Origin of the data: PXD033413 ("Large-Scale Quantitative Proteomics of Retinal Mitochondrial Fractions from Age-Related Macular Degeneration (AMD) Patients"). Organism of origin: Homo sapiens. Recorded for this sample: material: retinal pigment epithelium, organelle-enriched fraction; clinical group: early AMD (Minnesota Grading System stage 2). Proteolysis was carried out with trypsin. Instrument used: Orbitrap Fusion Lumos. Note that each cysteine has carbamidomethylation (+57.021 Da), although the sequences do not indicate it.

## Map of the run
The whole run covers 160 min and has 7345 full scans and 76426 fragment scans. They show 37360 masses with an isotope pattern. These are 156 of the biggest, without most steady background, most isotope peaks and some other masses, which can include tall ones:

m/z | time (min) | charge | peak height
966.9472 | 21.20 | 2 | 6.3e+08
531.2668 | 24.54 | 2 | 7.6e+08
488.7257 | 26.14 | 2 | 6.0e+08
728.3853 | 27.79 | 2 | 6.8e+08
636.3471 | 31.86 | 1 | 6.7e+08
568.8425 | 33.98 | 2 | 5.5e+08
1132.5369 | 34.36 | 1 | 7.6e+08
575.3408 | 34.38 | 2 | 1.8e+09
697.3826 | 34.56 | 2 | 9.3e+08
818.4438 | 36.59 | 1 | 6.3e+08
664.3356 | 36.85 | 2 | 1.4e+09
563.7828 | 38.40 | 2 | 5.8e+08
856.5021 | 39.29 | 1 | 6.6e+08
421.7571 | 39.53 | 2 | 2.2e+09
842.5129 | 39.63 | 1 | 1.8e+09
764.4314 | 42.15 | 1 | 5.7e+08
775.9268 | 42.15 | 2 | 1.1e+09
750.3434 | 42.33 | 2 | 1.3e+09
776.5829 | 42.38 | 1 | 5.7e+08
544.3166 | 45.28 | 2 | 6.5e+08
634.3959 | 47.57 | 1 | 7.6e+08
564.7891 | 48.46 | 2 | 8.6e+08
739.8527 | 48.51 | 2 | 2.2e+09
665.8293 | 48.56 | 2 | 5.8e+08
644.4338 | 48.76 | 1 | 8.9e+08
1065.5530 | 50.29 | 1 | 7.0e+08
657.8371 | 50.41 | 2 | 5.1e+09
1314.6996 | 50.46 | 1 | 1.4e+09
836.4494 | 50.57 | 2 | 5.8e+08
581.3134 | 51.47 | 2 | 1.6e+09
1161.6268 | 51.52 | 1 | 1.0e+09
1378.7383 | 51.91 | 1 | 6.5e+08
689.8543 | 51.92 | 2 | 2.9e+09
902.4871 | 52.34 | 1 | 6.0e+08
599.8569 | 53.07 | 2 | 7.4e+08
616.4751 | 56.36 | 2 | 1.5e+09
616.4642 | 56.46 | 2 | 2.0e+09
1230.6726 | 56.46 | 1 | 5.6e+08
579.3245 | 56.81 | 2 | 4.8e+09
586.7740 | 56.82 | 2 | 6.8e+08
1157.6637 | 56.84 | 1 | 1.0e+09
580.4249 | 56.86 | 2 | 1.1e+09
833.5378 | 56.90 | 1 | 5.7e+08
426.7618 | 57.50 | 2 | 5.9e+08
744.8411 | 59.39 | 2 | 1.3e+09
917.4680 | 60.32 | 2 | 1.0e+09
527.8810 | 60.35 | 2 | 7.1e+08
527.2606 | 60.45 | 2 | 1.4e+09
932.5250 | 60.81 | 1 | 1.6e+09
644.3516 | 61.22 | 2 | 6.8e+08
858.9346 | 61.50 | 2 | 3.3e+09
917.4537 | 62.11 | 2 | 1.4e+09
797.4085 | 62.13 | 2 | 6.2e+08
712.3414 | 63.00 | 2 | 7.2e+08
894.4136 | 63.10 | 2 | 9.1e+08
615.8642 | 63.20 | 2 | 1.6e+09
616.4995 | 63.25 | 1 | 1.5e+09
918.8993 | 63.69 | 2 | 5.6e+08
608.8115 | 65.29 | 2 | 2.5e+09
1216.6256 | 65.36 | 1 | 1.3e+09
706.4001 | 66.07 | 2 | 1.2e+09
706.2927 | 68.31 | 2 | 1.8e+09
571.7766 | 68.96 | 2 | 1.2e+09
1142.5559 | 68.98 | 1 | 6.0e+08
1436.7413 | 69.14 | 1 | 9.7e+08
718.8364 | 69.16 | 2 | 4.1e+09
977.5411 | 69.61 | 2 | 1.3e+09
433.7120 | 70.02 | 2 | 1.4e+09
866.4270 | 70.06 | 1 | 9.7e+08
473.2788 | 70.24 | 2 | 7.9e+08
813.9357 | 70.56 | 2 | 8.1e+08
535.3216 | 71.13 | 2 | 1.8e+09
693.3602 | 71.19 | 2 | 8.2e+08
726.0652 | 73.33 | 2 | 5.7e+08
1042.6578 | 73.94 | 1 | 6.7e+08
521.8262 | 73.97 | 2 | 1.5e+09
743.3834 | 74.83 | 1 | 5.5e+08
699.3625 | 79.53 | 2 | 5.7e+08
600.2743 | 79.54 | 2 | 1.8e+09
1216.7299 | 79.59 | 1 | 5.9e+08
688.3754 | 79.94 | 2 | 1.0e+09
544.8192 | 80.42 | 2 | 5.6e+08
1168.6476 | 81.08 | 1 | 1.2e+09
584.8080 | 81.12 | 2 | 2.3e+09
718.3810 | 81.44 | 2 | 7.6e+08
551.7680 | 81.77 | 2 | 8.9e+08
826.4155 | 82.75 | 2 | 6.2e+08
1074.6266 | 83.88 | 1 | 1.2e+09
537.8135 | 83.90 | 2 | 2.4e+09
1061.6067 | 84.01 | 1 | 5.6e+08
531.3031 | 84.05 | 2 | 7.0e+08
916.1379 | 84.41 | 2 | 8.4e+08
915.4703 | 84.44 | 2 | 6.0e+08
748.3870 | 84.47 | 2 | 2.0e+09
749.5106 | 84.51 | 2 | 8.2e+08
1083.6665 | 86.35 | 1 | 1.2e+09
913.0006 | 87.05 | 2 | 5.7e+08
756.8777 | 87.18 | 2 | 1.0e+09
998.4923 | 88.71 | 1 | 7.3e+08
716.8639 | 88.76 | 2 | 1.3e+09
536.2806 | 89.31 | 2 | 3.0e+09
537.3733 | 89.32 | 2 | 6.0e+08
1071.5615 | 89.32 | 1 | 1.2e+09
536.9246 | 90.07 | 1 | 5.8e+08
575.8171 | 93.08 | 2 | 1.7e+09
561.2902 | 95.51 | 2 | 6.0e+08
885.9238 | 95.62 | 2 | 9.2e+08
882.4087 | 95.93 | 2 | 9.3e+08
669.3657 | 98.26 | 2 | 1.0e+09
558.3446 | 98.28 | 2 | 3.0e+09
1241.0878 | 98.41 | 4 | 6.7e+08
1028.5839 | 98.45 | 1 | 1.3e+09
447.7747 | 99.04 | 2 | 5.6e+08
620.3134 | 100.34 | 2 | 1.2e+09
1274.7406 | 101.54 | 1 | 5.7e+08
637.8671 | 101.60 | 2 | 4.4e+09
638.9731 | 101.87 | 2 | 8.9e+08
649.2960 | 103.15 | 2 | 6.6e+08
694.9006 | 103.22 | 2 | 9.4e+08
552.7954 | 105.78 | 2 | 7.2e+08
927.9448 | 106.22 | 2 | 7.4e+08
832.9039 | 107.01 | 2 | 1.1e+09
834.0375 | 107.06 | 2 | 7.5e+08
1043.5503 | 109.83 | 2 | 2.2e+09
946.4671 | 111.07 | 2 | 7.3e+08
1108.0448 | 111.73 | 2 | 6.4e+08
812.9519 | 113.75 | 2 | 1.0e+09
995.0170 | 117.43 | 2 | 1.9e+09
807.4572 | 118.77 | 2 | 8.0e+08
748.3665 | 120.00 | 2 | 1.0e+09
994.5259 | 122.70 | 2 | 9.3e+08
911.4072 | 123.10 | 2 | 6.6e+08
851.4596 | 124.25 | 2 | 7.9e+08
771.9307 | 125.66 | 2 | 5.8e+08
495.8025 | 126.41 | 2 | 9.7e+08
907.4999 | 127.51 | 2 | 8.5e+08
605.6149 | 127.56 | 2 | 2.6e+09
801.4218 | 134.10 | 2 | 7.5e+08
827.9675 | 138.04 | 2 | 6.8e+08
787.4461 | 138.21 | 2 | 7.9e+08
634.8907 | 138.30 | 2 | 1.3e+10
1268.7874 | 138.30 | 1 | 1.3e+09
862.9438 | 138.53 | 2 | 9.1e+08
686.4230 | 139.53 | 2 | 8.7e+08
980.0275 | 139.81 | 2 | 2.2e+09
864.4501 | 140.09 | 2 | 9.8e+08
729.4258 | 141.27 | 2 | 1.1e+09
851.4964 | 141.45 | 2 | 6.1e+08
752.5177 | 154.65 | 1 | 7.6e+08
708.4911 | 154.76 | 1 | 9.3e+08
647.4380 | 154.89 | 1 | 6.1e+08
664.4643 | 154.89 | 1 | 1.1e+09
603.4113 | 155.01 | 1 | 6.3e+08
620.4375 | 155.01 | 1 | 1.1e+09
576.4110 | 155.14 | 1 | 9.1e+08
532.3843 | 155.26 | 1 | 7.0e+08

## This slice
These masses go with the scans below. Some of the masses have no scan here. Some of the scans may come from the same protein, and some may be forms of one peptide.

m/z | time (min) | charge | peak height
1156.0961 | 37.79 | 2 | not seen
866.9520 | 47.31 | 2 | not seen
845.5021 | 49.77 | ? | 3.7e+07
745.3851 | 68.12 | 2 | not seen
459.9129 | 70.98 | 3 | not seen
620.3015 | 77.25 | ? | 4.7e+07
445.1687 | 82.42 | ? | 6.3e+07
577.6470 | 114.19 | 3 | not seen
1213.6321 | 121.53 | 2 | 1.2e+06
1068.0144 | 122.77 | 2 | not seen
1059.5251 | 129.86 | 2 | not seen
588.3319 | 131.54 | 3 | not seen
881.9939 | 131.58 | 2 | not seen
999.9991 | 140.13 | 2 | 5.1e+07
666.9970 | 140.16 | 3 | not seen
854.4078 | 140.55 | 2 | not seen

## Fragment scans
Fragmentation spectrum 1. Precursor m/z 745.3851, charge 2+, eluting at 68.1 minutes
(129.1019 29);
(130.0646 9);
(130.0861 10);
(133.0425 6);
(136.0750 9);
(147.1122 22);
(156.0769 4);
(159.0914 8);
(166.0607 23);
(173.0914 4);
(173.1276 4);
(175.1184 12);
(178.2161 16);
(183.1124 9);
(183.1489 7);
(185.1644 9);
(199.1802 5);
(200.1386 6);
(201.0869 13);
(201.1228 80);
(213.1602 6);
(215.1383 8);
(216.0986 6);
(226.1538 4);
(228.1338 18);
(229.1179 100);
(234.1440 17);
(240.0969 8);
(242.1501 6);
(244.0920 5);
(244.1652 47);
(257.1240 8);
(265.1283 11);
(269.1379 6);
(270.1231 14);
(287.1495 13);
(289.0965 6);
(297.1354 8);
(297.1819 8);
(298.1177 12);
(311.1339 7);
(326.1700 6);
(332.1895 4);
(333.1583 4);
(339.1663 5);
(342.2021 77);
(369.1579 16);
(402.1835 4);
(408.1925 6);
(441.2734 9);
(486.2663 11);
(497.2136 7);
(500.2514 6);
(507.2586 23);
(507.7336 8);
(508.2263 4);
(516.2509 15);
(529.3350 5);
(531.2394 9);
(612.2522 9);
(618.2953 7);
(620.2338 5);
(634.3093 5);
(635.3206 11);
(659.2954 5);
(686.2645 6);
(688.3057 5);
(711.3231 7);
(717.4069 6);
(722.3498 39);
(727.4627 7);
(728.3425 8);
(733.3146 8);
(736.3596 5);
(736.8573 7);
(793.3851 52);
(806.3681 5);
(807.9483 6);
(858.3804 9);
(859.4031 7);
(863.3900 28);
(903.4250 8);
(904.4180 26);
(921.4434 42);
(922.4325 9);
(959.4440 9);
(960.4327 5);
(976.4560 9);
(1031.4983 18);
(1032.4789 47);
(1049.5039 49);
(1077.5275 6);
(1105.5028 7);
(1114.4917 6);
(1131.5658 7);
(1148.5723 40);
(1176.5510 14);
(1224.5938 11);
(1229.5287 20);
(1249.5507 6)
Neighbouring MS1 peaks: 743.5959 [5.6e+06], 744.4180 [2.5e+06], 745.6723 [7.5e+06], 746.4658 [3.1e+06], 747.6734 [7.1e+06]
Peak annotations: {"147.1122": "y1 +K", "234.1440": "y2 +S", "507.2586": "y4 +CL", "635.3206": "y5 +Q", "722.3498": "y6 +S", "793.3851": "y7 +A", "921.4434": "y8 +Q", "1049.5039": "y9 +Q", "1148.5723": "y10 +V", "229.1179": "b2 +DL", "342.2021": "b3 +L", "441.2734": "b4 +V", "129.1019": "y1-18", "130.0861": "y1-17", "618.2953": "y5-17", "904.4180": "y8-17", "1031.4983": "y9-18", "1032.4789": "y9-17", "516.2509": "y9-18^2+", "201.1228": "a2", "185.1644": "int LV-28", "200.1386": "int VQ-28", "213.1602": "int LV", "216.0986": "int SQ", "228.1338": "int VQ", "257.1240": "int QQ", "289.0965": "int QC", "133.0425": "immonium C(cam)"}
Assignment: DLLVQQASQCLSK
Estimated probability: 99%
Alternative assignments: n/a

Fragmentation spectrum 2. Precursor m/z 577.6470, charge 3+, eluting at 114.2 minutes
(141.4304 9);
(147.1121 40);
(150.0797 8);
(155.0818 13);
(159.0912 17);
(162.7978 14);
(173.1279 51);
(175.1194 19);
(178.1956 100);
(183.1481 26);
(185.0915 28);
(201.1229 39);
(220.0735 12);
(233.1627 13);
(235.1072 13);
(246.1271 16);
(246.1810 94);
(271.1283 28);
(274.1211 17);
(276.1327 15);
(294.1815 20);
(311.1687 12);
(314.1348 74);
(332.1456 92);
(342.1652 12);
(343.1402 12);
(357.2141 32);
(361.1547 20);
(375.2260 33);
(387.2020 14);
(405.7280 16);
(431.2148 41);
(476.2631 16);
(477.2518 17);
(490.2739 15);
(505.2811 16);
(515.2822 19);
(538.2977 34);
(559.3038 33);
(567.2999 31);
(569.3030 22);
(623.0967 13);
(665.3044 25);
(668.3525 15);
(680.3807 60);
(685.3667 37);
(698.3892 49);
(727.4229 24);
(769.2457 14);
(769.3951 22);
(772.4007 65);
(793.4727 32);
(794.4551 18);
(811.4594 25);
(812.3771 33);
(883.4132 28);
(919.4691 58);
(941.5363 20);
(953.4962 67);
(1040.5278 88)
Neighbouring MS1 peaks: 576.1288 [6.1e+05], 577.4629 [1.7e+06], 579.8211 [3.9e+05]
Peak annotations: nothing assigned
Assignment: none found

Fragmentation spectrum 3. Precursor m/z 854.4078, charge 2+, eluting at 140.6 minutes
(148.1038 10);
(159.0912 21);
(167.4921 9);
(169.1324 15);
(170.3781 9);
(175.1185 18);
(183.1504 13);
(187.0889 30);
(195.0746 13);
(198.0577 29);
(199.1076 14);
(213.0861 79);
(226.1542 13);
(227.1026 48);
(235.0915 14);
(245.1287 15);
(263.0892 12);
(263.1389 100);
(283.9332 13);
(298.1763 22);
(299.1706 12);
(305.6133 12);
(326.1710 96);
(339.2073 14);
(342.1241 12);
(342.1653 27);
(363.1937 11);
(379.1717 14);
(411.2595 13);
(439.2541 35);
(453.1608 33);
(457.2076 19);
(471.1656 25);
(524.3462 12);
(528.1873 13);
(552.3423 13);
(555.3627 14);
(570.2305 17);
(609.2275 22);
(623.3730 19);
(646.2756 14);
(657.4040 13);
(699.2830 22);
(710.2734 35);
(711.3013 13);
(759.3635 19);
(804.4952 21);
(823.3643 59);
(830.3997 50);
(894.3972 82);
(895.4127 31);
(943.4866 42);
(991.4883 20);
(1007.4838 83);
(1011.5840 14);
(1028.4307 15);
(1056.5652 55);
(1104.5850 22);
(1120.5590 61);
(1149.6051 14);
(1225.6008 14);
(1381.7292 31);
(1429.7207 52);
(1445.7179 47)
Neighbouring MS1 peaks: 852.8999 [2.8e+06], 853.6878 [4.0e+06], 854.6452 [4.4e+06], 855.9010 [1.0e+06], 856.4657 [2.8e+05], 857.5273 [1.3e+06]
Peak annotations: {"175.1185": "y1 +R", "379.1717": "y3 +M(ox)G", "609.2275": "y5 +DD", "710.2734": "y6 +T", "823.3643": "y7 +L", "894.3972": "y8 +A", "1007.4838": "y9 +L", "1120.5590": "y10 +L", "1445.7179": "y13 +PDI", "263.0892": "b2 +MM", "646.2756": "y6-64", "759.3635": "y7-64", "830.3997": "y8-64", "943.4866": "y9-64", "1056.5652": "y10-64", "1381.7292": "y13-64", "342.1241": "b3-18", "570.2305": "b5-18", "235.0915": "a2", "326.1710": "int PDI", "439.2541": "int PDIL", "457.2076": "int MPDI", "623.3730": "int PDILLA"}
Assignment: MMPDILLALTDDM(ox)GR
Estimated probability: 99%
Alternative assignments: n/a

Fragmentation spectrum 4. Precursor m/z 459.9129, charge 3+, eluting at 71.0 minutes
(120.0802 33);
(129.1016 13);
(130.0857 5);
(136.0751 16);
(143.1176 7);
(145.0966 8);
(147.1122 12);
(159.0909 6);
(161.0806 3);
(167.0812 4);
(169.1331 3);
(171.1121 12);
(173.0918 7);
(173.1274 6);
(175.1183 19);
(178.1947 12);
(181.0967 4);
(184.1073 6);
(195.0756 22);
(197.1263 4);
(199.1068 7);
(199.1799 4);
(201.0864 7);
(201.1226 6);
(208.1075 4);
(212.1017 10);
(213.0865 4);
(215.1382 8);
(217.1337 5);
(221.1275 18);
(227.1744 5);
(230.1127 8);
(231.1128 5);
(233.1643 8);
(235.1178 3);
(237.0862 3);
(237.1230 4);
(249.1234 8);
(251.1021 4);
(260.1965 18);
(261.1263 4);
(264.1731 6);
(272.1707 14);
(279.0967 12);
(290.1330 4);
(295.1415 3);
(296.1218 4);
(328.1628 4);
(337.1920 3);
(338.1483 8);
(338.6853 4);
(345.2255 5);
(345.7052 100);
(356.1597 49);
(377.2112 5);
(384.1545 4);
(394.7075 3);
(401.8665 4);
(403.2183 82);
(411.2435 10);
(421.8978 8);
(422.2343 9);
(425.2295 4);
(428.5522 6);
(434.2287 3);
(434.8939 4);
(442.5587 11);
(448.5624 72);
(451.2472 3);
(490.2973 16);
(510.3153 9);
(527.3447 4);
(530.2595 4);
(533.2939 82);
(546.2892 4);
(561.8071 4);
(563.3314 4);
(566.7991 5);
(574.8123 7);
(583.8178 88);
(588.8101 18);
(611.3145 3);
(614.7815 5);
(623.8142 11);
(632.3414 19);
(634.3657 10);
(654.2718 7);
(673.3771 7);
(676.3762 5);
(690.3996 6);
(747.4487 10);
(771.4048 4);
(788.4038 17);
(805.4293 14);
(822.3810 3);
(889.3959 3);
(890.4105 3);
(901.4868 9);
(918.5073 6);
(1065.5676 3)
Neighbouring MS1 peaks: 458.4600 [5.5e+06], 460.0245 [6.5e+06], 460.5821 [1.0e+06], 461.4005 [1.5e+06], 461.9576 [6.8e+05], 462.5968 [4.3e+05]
Peak annotations: {"175.1183": "y1 +R", "272.1707": "y2 +P", "527.3447": "y4 +VR", "264.1731": "y4^2+", "690.3996": "y5 +Y", "345.7052": "y5^2+", "805.4293": "y6 +D", "403.2183": "y6^2+", "918.5073": "y7 +L", "533.2939": "y8^2+ +F", "583.8178": "y9^2+ +T", "632.3414": "y10^2+ +P", "421.8978": "y10^3+", "212.1017": "b2 +NP", "411.2435": "y3-17", "510.3153": "y4-17", "673.3771": "y5-17", "337.1920": "y5-17^2+", "788.4038": "y6-17", "394.7075": "y6-17^2+", "901.4868": "y7-17", "451.2472": "y7-17^2+", "574.8123": "y9-18^2+", "195.0756": "b2-17", "295.1415": "b3-18", "296.1218": "b3-17", "184.1073": "a2", "171.1121": "int PT-28", "181.0967": "int PT-18", "199.1068": "int PT", "221.1275": "int TF-28", "231.1128": "int TF-18", "249.1234": "int TF", "251.1021": "int DY-28", "279.0967": "int DY", "120.0802": "immonium F", "136.0751": "immonium Y", "422.2343": "y10^3+ 13C"}
Assignment: NPTFLDYVRPR
Estimated probability: 99%
Alternative assignments: n/a

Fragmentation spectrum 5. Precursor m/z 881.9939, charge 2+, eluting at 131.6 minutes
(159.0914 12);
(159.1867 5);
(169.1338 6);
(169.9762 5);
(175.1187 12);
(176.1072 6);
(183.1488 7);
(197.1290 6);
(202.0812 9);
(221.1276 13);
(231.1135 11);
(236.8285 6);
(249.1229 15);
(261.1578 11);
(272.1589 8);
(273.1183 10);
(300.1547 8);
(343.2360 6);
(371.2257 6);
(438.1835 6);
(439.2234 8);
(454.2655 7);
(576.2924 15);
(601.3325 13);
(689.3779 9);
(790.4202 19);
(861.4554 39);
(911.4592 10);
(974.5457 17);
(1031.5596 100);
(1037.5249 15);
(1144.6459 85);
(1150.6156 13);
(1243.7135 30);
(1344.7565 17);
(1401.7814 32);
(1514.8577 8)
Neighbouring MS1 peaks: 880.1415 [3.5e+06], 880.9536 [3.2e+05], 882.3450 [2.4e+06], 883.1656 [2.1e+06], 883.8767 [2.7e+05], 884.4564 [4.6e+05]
Peak annotations: {"175.1187": "y1 +R", "576.2924": "y4 +HTY", "689.3779": "y5 +L", "790.4202": "y6 +T", "861.4554": "y7 +A", "974.5457": "y8 +L", "1031.5596": "y9 +G", "1144.6459": "y10 +L", "1243.7135": "y11 +V", "1344.7565": "y12 +T", "1401.7814": "y13 +G", "1514.8577": "y14 +L", "249.1229": "b2 +FT", "231.1135": "b2-18", "601.3325": "b6-18", "221.1276": "a2", "272.1589": "int TLG", "371.2257": "int LGTV"}
Assignment: FTLGTVLGLATLHTYR
Estimated probability: 99%
Alternative assignments: n/a

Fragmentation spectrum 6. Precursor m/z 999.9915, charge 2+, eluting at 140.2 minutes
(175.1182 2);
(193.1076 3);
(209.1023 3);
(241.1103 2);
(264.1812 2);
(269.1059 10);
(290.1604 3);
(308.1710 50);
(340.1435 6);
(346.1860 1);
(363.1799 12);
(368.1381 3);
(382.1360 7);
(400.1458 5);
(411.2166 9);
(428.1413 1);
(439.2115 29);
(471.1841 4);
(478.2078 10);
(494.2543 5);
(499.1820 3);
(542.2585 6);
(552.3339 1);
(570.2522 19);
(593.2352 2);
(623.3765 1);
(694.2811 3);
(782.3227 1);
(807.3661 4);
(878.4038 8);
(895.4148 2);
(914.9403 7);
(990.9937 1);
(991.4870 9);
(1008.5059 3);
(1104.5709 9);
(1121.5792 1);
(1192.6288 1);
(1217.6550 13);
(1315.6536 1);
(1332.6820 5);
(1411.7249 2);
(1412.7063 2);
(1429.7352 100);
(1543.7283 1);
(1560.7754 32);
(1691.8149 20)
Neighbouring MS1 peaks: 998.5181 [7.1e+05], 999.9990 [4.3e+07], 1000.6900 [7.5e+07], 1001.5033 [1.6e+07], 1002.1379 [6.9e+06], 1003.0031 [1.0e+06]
Peak annotations: {"175.1182": "y1 +R", "363.1799": "y3 +MG", "478.2078": "y4 +D", "593.2352": "y5 +D", "694.2811": "y6 +T", "807.3661": "y7 +L", "878.4038": "y8 +A", "991.4870": "y9 +L", "1104.5709": "y10 +L", "1217.6550": "y11 +I", "1332.6820": "y12 +D", "1429.7352": "y13 +P", "1560.7754": "y14 +M", "1691.8149": "y15 +M", "914.9403": "y16^2+ +H", "308.1710": "b3 +VAH", "439.2115": "b4 +M", "570.2522": "b5 +M", "895.4148": "b8 +PDI", "1008.5059": "b9 +L", "1121.5792": "b10 +L", "1192.6288": "b11 +A", "1315.6536": "y12-17", "1411.7249": "y13-18", "1412.7063": "y13-17", "290.1604": "b3-18", "411.2166": "a4", "542.2585": "a5", "990.9937": "p-18^2+", "209.1023": "int AH", "241.1103": "int HM-28", "269.1059": "int HM", "340.1435": "int AHM", "400.1458": "int HMM", "471.1841": "int AHMM", "623.3765": "int PDILLA"}
Assignment: VAHMMPDILLALTDDMGR
Estimated probability: 99%
Alternative assignments: n/a

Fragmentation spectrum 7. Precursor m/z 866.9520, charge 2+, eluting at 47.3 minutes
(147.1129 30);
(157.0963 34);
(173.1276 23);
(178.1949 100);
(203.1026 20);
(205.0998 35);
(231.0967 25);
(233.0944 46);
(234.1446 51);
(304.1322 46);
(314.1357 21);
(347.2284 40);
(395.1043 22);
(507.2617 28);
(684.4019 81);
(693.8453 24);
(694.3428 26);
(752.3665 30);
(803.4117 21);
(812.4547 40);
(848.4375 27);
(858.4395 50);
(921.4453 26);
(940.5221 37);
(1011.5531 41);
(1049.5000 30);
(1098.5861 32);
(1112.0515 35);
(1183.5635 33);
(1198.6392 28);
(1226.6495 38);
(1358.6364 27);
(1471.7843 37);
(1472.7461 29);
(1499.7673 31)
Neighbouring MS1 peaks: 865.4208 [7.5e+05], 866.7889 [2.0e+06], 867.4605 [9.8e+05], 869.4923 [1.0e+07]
Compared with scan 1, the neutral mass is about 243.13 Da heavier. Shared peaks include scan 1's y1, y2, y4, y8 and y9. Moved by the same mass: scan 1's b4 to 684.4019 (b6 here).
Peak annotations: {"147.1129": "y1 +K", "234.1446": "y2 +S", "347.2284": "y3 +L", "507.2617": "y4 +C", "921.4453": "y8", "1049.5000": "y9 +Q", "684.4019": "b6", "812.4547": "b7 +Q", "940.5221": "b8 +Q", "1011.5531": "b9 +A", "1098.5861": "b10 +S", "1226.6495": "b11 +Q", "693.8453": "b12^2+ +C", "1499.7673": "b13 +L", "1472.7461": "y13-17", "858.4395": "p-17^2+", "694.3428": "b12^2+ 13C"}
Assignment: SRDLLVQQASQCLSK
Estimated probability: 99%
Alternative assignments: n/a

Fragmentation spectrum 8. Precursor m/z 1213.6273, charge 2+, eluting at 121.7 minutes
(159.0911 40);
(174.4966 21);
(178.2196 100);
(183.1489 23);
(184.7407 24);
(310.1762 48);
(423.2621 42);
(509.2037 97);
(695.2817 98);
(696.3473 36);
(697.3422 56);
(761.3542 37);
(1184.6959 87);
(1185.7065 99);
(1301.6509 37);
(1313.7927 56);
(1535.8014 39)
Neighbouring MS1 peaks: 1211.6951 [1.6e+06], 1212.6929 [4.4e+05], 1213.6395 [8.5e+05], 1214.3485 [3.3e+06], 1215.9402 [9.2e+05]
Peak annotations: {"310.1762": "y2 +YK", "423.2621": "y3 +I", "1184.6959": "y11", "509.2037": "b4", "695.2817": "b5 +W", "159.0911": "immonium W", "1185.7065": "y11 13C"}
Assignment: (pyro)-QYAYWYQQKPGQAPVLVIYK
Estimated probability: 90%
Alternative assignments: n/a

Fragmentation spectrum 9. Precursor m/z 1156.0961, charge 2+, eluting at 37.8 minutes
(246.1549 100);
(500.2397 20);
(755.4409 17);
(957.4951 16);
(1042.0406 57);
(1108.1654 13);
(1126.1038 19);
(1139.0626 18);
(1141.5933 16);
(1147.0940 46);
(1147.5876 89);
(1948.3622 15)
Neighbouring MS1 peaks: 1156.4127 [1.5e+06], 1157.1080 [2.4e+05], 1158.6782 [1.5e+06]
Peak annotations: {"246.1549": "y2 +AR", "1042.0406": "y19^2+", "500.2397": "b4", "1147.0940": "p-18^2+", "1147.5876": "p-17^2+"}
Assignment: LDRDSLVHSSPHVALSHVDAR
Estimated probability: 60%
Alternative assignments: something unlisted (40%)

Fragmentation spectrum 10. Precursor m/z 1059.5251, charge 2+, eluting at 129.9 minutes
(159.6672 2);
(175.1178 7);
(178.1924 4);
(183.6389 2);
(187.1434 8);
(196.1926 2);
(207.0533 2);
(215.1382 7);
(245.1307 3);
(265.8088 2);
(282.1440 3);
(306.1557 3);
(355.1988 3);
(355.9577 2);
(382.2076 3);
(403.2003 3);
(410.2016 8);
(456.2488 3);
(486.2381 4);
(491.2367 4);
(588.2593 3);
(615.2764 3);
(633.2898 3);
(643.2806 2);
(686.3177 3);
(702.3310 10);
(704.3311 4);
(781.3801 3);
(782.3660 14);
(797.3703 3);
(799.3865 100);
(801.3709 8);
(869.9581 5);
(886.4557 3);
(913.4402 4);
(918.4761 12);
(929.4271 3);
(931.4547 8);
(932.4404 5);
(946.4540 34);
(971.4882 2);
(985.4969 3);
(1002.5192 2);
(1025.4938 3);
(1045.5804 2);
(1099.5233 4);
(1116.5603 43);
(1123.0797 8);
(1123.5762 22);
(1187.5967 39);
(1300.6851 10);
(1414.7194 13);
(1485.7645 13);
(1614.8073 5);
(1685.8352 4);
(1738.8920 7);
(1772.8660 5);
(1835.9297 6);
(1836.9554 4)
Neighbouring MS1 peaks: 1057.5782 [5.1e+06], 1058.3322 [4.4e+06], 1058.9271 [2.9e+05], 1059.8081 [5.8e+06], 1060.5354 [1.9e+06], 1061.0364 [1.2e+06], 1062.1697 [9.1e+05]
Peak annotations: {"175.1178": "y1 +R", "491.2367": "y4 +GMQ", "702.3310": "y6 +PN", "799.3865": "y7 +P", "946.4540": "y8 +F", "1116.5603": "y10 +GL", "1187.5967": "y11 +A", "1300.6851": "y12 +L", "1414.7194": "y13 +N", "1485.7645": "y14 +A", "1614.8073": "y15 +E", "1685.8352": "y16 +A", "1772.8660": "y17 +S", "215.1382": "b2 +TL", "633.2898": "b6", "704.3311": "b7 +A", "931.4547": "b9 +NL", "588.2593": "y5-17", "782.3660": "y7-17", "929.4271": "y8-17", "1099.5233": "y10-17", "486.2381": "b5-18", "615.2764": "b6-18", "686.3177": "b7-18", "913.4402": "b9-18", "187.1434": "a2", "245.1307": "int LM", "403.2003": "int LMSA"}
Assignment: TLMSAEANLAGLFPPNGMQR
Estimated probability: 99%
Alternative assignments: n/a

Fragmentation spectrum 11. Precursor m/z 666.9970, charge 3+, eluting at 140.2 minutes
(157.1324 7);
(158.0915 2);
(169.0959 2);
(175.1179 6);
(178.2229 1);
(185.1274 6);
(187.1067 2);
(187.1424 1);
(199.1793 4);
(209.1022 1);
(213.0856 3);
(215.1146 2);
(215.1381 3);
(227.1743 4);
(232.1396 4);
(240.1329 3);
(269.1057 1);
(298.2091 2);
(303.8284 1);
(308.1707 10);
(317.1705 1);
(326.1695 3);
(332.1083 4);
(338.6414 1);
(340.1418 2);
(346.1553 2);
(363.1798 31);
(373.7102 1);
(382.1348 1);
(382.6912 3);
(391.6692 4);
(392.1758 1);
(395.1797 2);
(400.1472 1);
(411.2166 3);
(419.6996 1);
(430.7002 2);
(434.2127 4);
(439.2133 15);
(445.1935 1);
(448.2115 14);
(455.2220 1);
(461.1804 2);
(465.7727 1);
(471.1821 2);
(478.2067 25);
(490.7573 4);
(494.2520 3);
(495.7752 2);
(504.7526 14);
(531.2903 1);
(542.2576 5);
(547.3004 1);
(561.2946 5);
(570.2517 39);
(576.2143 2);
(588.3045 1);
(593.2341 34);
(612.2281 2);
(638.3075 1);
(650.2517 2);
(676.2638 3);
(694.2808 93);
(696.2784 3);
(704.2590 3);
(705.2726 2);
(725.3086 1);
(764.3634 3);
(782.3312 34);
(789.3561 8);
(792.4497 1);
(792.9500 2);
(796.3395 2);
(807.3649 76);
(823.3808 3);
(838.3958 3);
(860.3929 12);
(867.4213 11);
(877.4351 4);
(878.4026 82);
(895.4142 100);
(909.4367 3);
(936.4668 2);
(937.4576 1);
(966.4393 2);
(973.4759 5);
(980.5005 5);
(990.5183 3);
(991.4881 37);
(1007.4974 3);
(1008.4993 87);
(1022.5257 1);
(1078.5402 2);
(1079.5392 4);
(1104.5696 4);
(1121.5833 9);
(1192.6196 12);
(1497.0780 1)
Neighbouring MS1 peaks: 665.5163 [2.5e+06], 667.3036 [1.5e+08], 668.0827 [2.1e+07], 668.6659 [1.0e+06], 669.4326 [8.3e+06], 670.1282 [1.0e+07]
Same neutral mass as scan 6, in a different charge state and at about the same time. Recurring here: that scan's y3, y4, y5, y6, y7, y8, y9 and y10.
Peak annotations: {"175.1179": "y1 +R", "232.1396": "y2 +G", "363.1798": "y3 +M", "478.2067": "y4 +D", "593.2341": "y5 +D", "694.2808": "y6 +T", "807.3649": "y7 +L", "878.4026": "y8 +A", "991.4881": "y9 +L", "1104.5696": "y10 +L", "308.1707": "b3 +VAH", "439.2133": "b4 +M", "570.2517": "b5 +M", "782.3312": "b7 +PD", "391.6692": "b7^2+", "895.4142": "b8 +I", "448.2115": "b8^2+", "1008.4993": "b9 +L", "504.7526": "b9^2+", "1121.5833": "b10 +L", "561.2946": "b10^2+", "1192.6196": "b11 +A", "158.0915": "y1-17", "215.1146": "y2-17", "346.1553": "y3-17", "461.1804": "y4-17", "676.2638": "y6-18", "338.6414": "y6-18^2+", "789.3561": "y7-18", "395.1797": "y7-18^2+", "860.3929": "y8-18", "430.7002": "y8-18^2+", "973.4759": "y9-18", "411.2166": "a4", "542.2576": "a5", "867.4213": "a8", "980.5005": "a9", "157.1324": "int LA-28", "185.1274": "int LA", "187.1424": "int LT-28", "199.1793": "int IL-28", "209.1022": "int AH", "213.0856": "int PD", "215.1381": "int LT", "227.1743": "int IL", "269.1057": "int HM", "326.1695": "int PDI", "332.1083": "int TDD", "340.1418": "int AHM", "400.1472": "int HMM", "445.1935": "int LTDD", "471.1821": "int AHMM"}
Assignment: VAHMMPDILLALTDDMGR
Estimated probability: 99%
Alternative assignments: n/a

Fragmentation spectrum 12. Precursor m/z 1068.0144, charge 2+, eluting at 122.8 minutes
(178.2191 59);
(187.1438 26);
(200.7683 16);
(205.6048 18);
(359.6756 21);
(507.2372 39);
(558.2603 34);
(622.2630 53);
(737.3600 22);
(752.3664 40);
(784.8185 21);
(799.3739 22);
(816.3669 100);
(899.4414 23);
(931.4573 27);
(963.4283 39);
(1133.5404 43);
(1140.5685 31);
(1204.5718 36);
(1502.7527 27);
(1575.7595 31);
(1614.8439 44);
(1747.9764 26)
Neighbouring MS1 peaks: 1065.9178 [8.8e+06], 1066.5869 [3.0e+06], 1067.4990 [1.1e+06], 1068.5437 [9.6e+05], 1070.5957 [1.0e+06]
Compared with scan 10, this peptide measures about 16.98 Da heavier. Recurring here: that scan's b9. Shifted by that mass: scan 10's y7 to 816.3669, y8 to 963.4283, y10 to 1133.5404, y11 to 1204.5718, y14 to 1502.7527.
Peak annotations: {"507.2372": "y4", "622.2630": "y5 +N(deam)", "816.3669": "y7 +PP", "963.4283": "y8 +F", "1133.5404": "y10 +GL", "1204.5718": "y11 +A", "1502.7527": "y14 +ANL", "931.4573": "b9", "558.2603": "y5-64", "752.3664": "y7-64", "899.4414": "y8-64", "187.1438": "a2"}
Assignment: TLMSAEANLAGLFPPN(deam)GM(ox)QR
Estimated probability: 90%
Alternative assignments: n/a

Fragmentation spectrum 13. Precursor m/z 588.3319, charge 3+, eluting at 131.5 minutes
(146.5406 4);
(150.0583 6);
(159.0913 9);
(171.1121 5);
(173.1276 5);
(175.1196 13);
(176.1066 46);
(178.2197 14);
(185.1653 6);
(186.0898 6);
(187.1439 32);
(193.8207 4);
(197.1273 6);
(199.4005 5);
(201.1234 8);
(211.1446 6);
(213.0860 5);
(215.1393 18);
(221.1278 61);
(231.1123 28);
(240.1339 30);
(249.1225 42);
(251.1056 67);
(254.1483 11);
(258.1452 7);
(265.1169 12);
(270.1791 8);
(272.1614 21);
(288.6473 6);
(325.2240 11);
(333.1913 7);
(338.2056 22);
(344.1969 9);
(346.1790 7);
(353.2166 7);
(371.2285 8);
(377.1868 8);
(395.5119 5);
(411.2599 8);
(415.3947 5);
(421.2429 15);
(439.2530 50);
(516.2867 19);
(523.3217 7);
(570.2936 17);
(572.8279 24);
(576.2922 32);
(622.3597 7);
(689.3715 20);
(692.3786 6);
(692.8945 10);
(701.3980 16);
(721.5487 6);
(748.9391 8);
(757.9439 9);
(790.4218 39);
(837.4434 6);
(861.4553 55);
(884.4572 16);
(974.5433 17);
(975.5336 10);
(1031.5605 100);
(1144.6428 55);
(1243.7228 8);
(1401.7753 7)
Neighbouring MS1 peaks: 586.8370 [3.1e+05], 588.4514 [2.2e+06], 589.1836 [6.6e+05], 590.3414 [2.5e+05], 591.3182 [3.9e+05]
Same neutral mass as scan 5, at another charge and at about the same time. Recurring here: scan 5's y5, y6, y7, y8, y9, y10, y11 and y13.
Peak annotations: {"175.1196": "y1 +R", "576.2922": "y4 +HTY", "288.6473": "y4^2+", "689.3715": "y5 +L", "790.4218": "y6 +T", "861.4553": "y7 +A", "974.5433": "y8 +L", "1031.5605": "y9 +G", "516.2867": "y9^2+", "1144.6428": "y10 +L", "572.8279": "y10^2+", "1243.7228": "y11 +V", "622.3597": "y11^2+", "1401.7753": "y13 +GT", "701.3980": "y13^2+", "757.9439": "y14^2+ +L", "249.1225": "b2 +FT", "692.3786": "y13-18^2+", "692.8945": "y13-17^2+", "748.9391": "y14-18^2+", "231.1123": "b2-18", "344.1969": "b3-18", "221.1278": "a2", "171.1121": "int LG", "173.1276": "int TV-28", "187.1439": "int TL-28", "197.1273": "int TL-18", "201.1234": "int TV", "215.1393": "int TL", "240.1339": "int GTV-18", "254.1483": "int TLG-18", "258.1452": "int GTV", "265.1169": "int TY", "270.1791": "int VLG", "272.1614": "int TLG", "371.2285": "int LGTV"}
Assignment: FTLGTVLGLATLHTYR
Estimated probability: 99%
Alternative assignments: n/a

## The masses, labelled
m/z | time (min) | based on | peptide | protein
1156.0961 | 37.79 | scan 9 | LDRDSLVHSSPHVALSHVDAR (uncertain) | PTGFRN, if the peptide is right
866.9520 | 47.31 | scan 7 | SRDLLVQQASQCLSK | HNRNPUL2
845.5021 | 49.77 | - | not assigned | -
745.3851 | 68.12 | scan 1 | DLLVQQASQCLSK | HNRNPUL2
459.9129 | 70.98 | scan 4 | NPTFLDYVRPR | SOAT1
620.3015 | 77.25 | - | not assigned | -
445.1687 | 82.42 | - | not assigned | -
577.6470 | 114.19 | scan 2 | not assigned | -
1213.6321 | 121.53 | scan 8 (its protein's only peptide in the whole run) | (pyro)-QYAYWYQQKPGQAPVLVIYK | IGLV3-25 (rests on one peptide)
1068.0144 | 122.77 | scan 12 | TLMSAEANLAGLFPPN(deam)GM(ox)QR | ACP2
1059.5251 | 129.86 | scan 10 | TLMSAEANLAGLFPPNGMQR | ACP2
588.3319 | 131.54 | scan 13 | FTLGTVLGLATLHTYR | SPHK2
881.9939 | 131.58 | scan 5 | FTLGTVLGLATLHTYR | SPHK2
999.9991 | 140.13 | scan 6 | VAHMMPDILLALTDDMGR | LRAT
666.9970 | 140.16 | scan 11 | VAHMMPDILLALTDDMGR | LRAT
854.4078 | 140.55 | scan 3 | MMPDILLALTDDM(ox)GR | LRAT

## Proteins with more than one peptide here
- Scans 1 and 7: 2 peptides of Heterogeneous nuclear ribonucleoprotein U-like protein 2 (HNRNPUL2, Q1KMD3). These scans cover residues 507-521 of its 747 residues.
- Scans 3, 6 and 11: 2 peptides of Lecithin retinol acyltransferase (LRAT, O95237). These scans cover residues 70-87 of its 230 residues.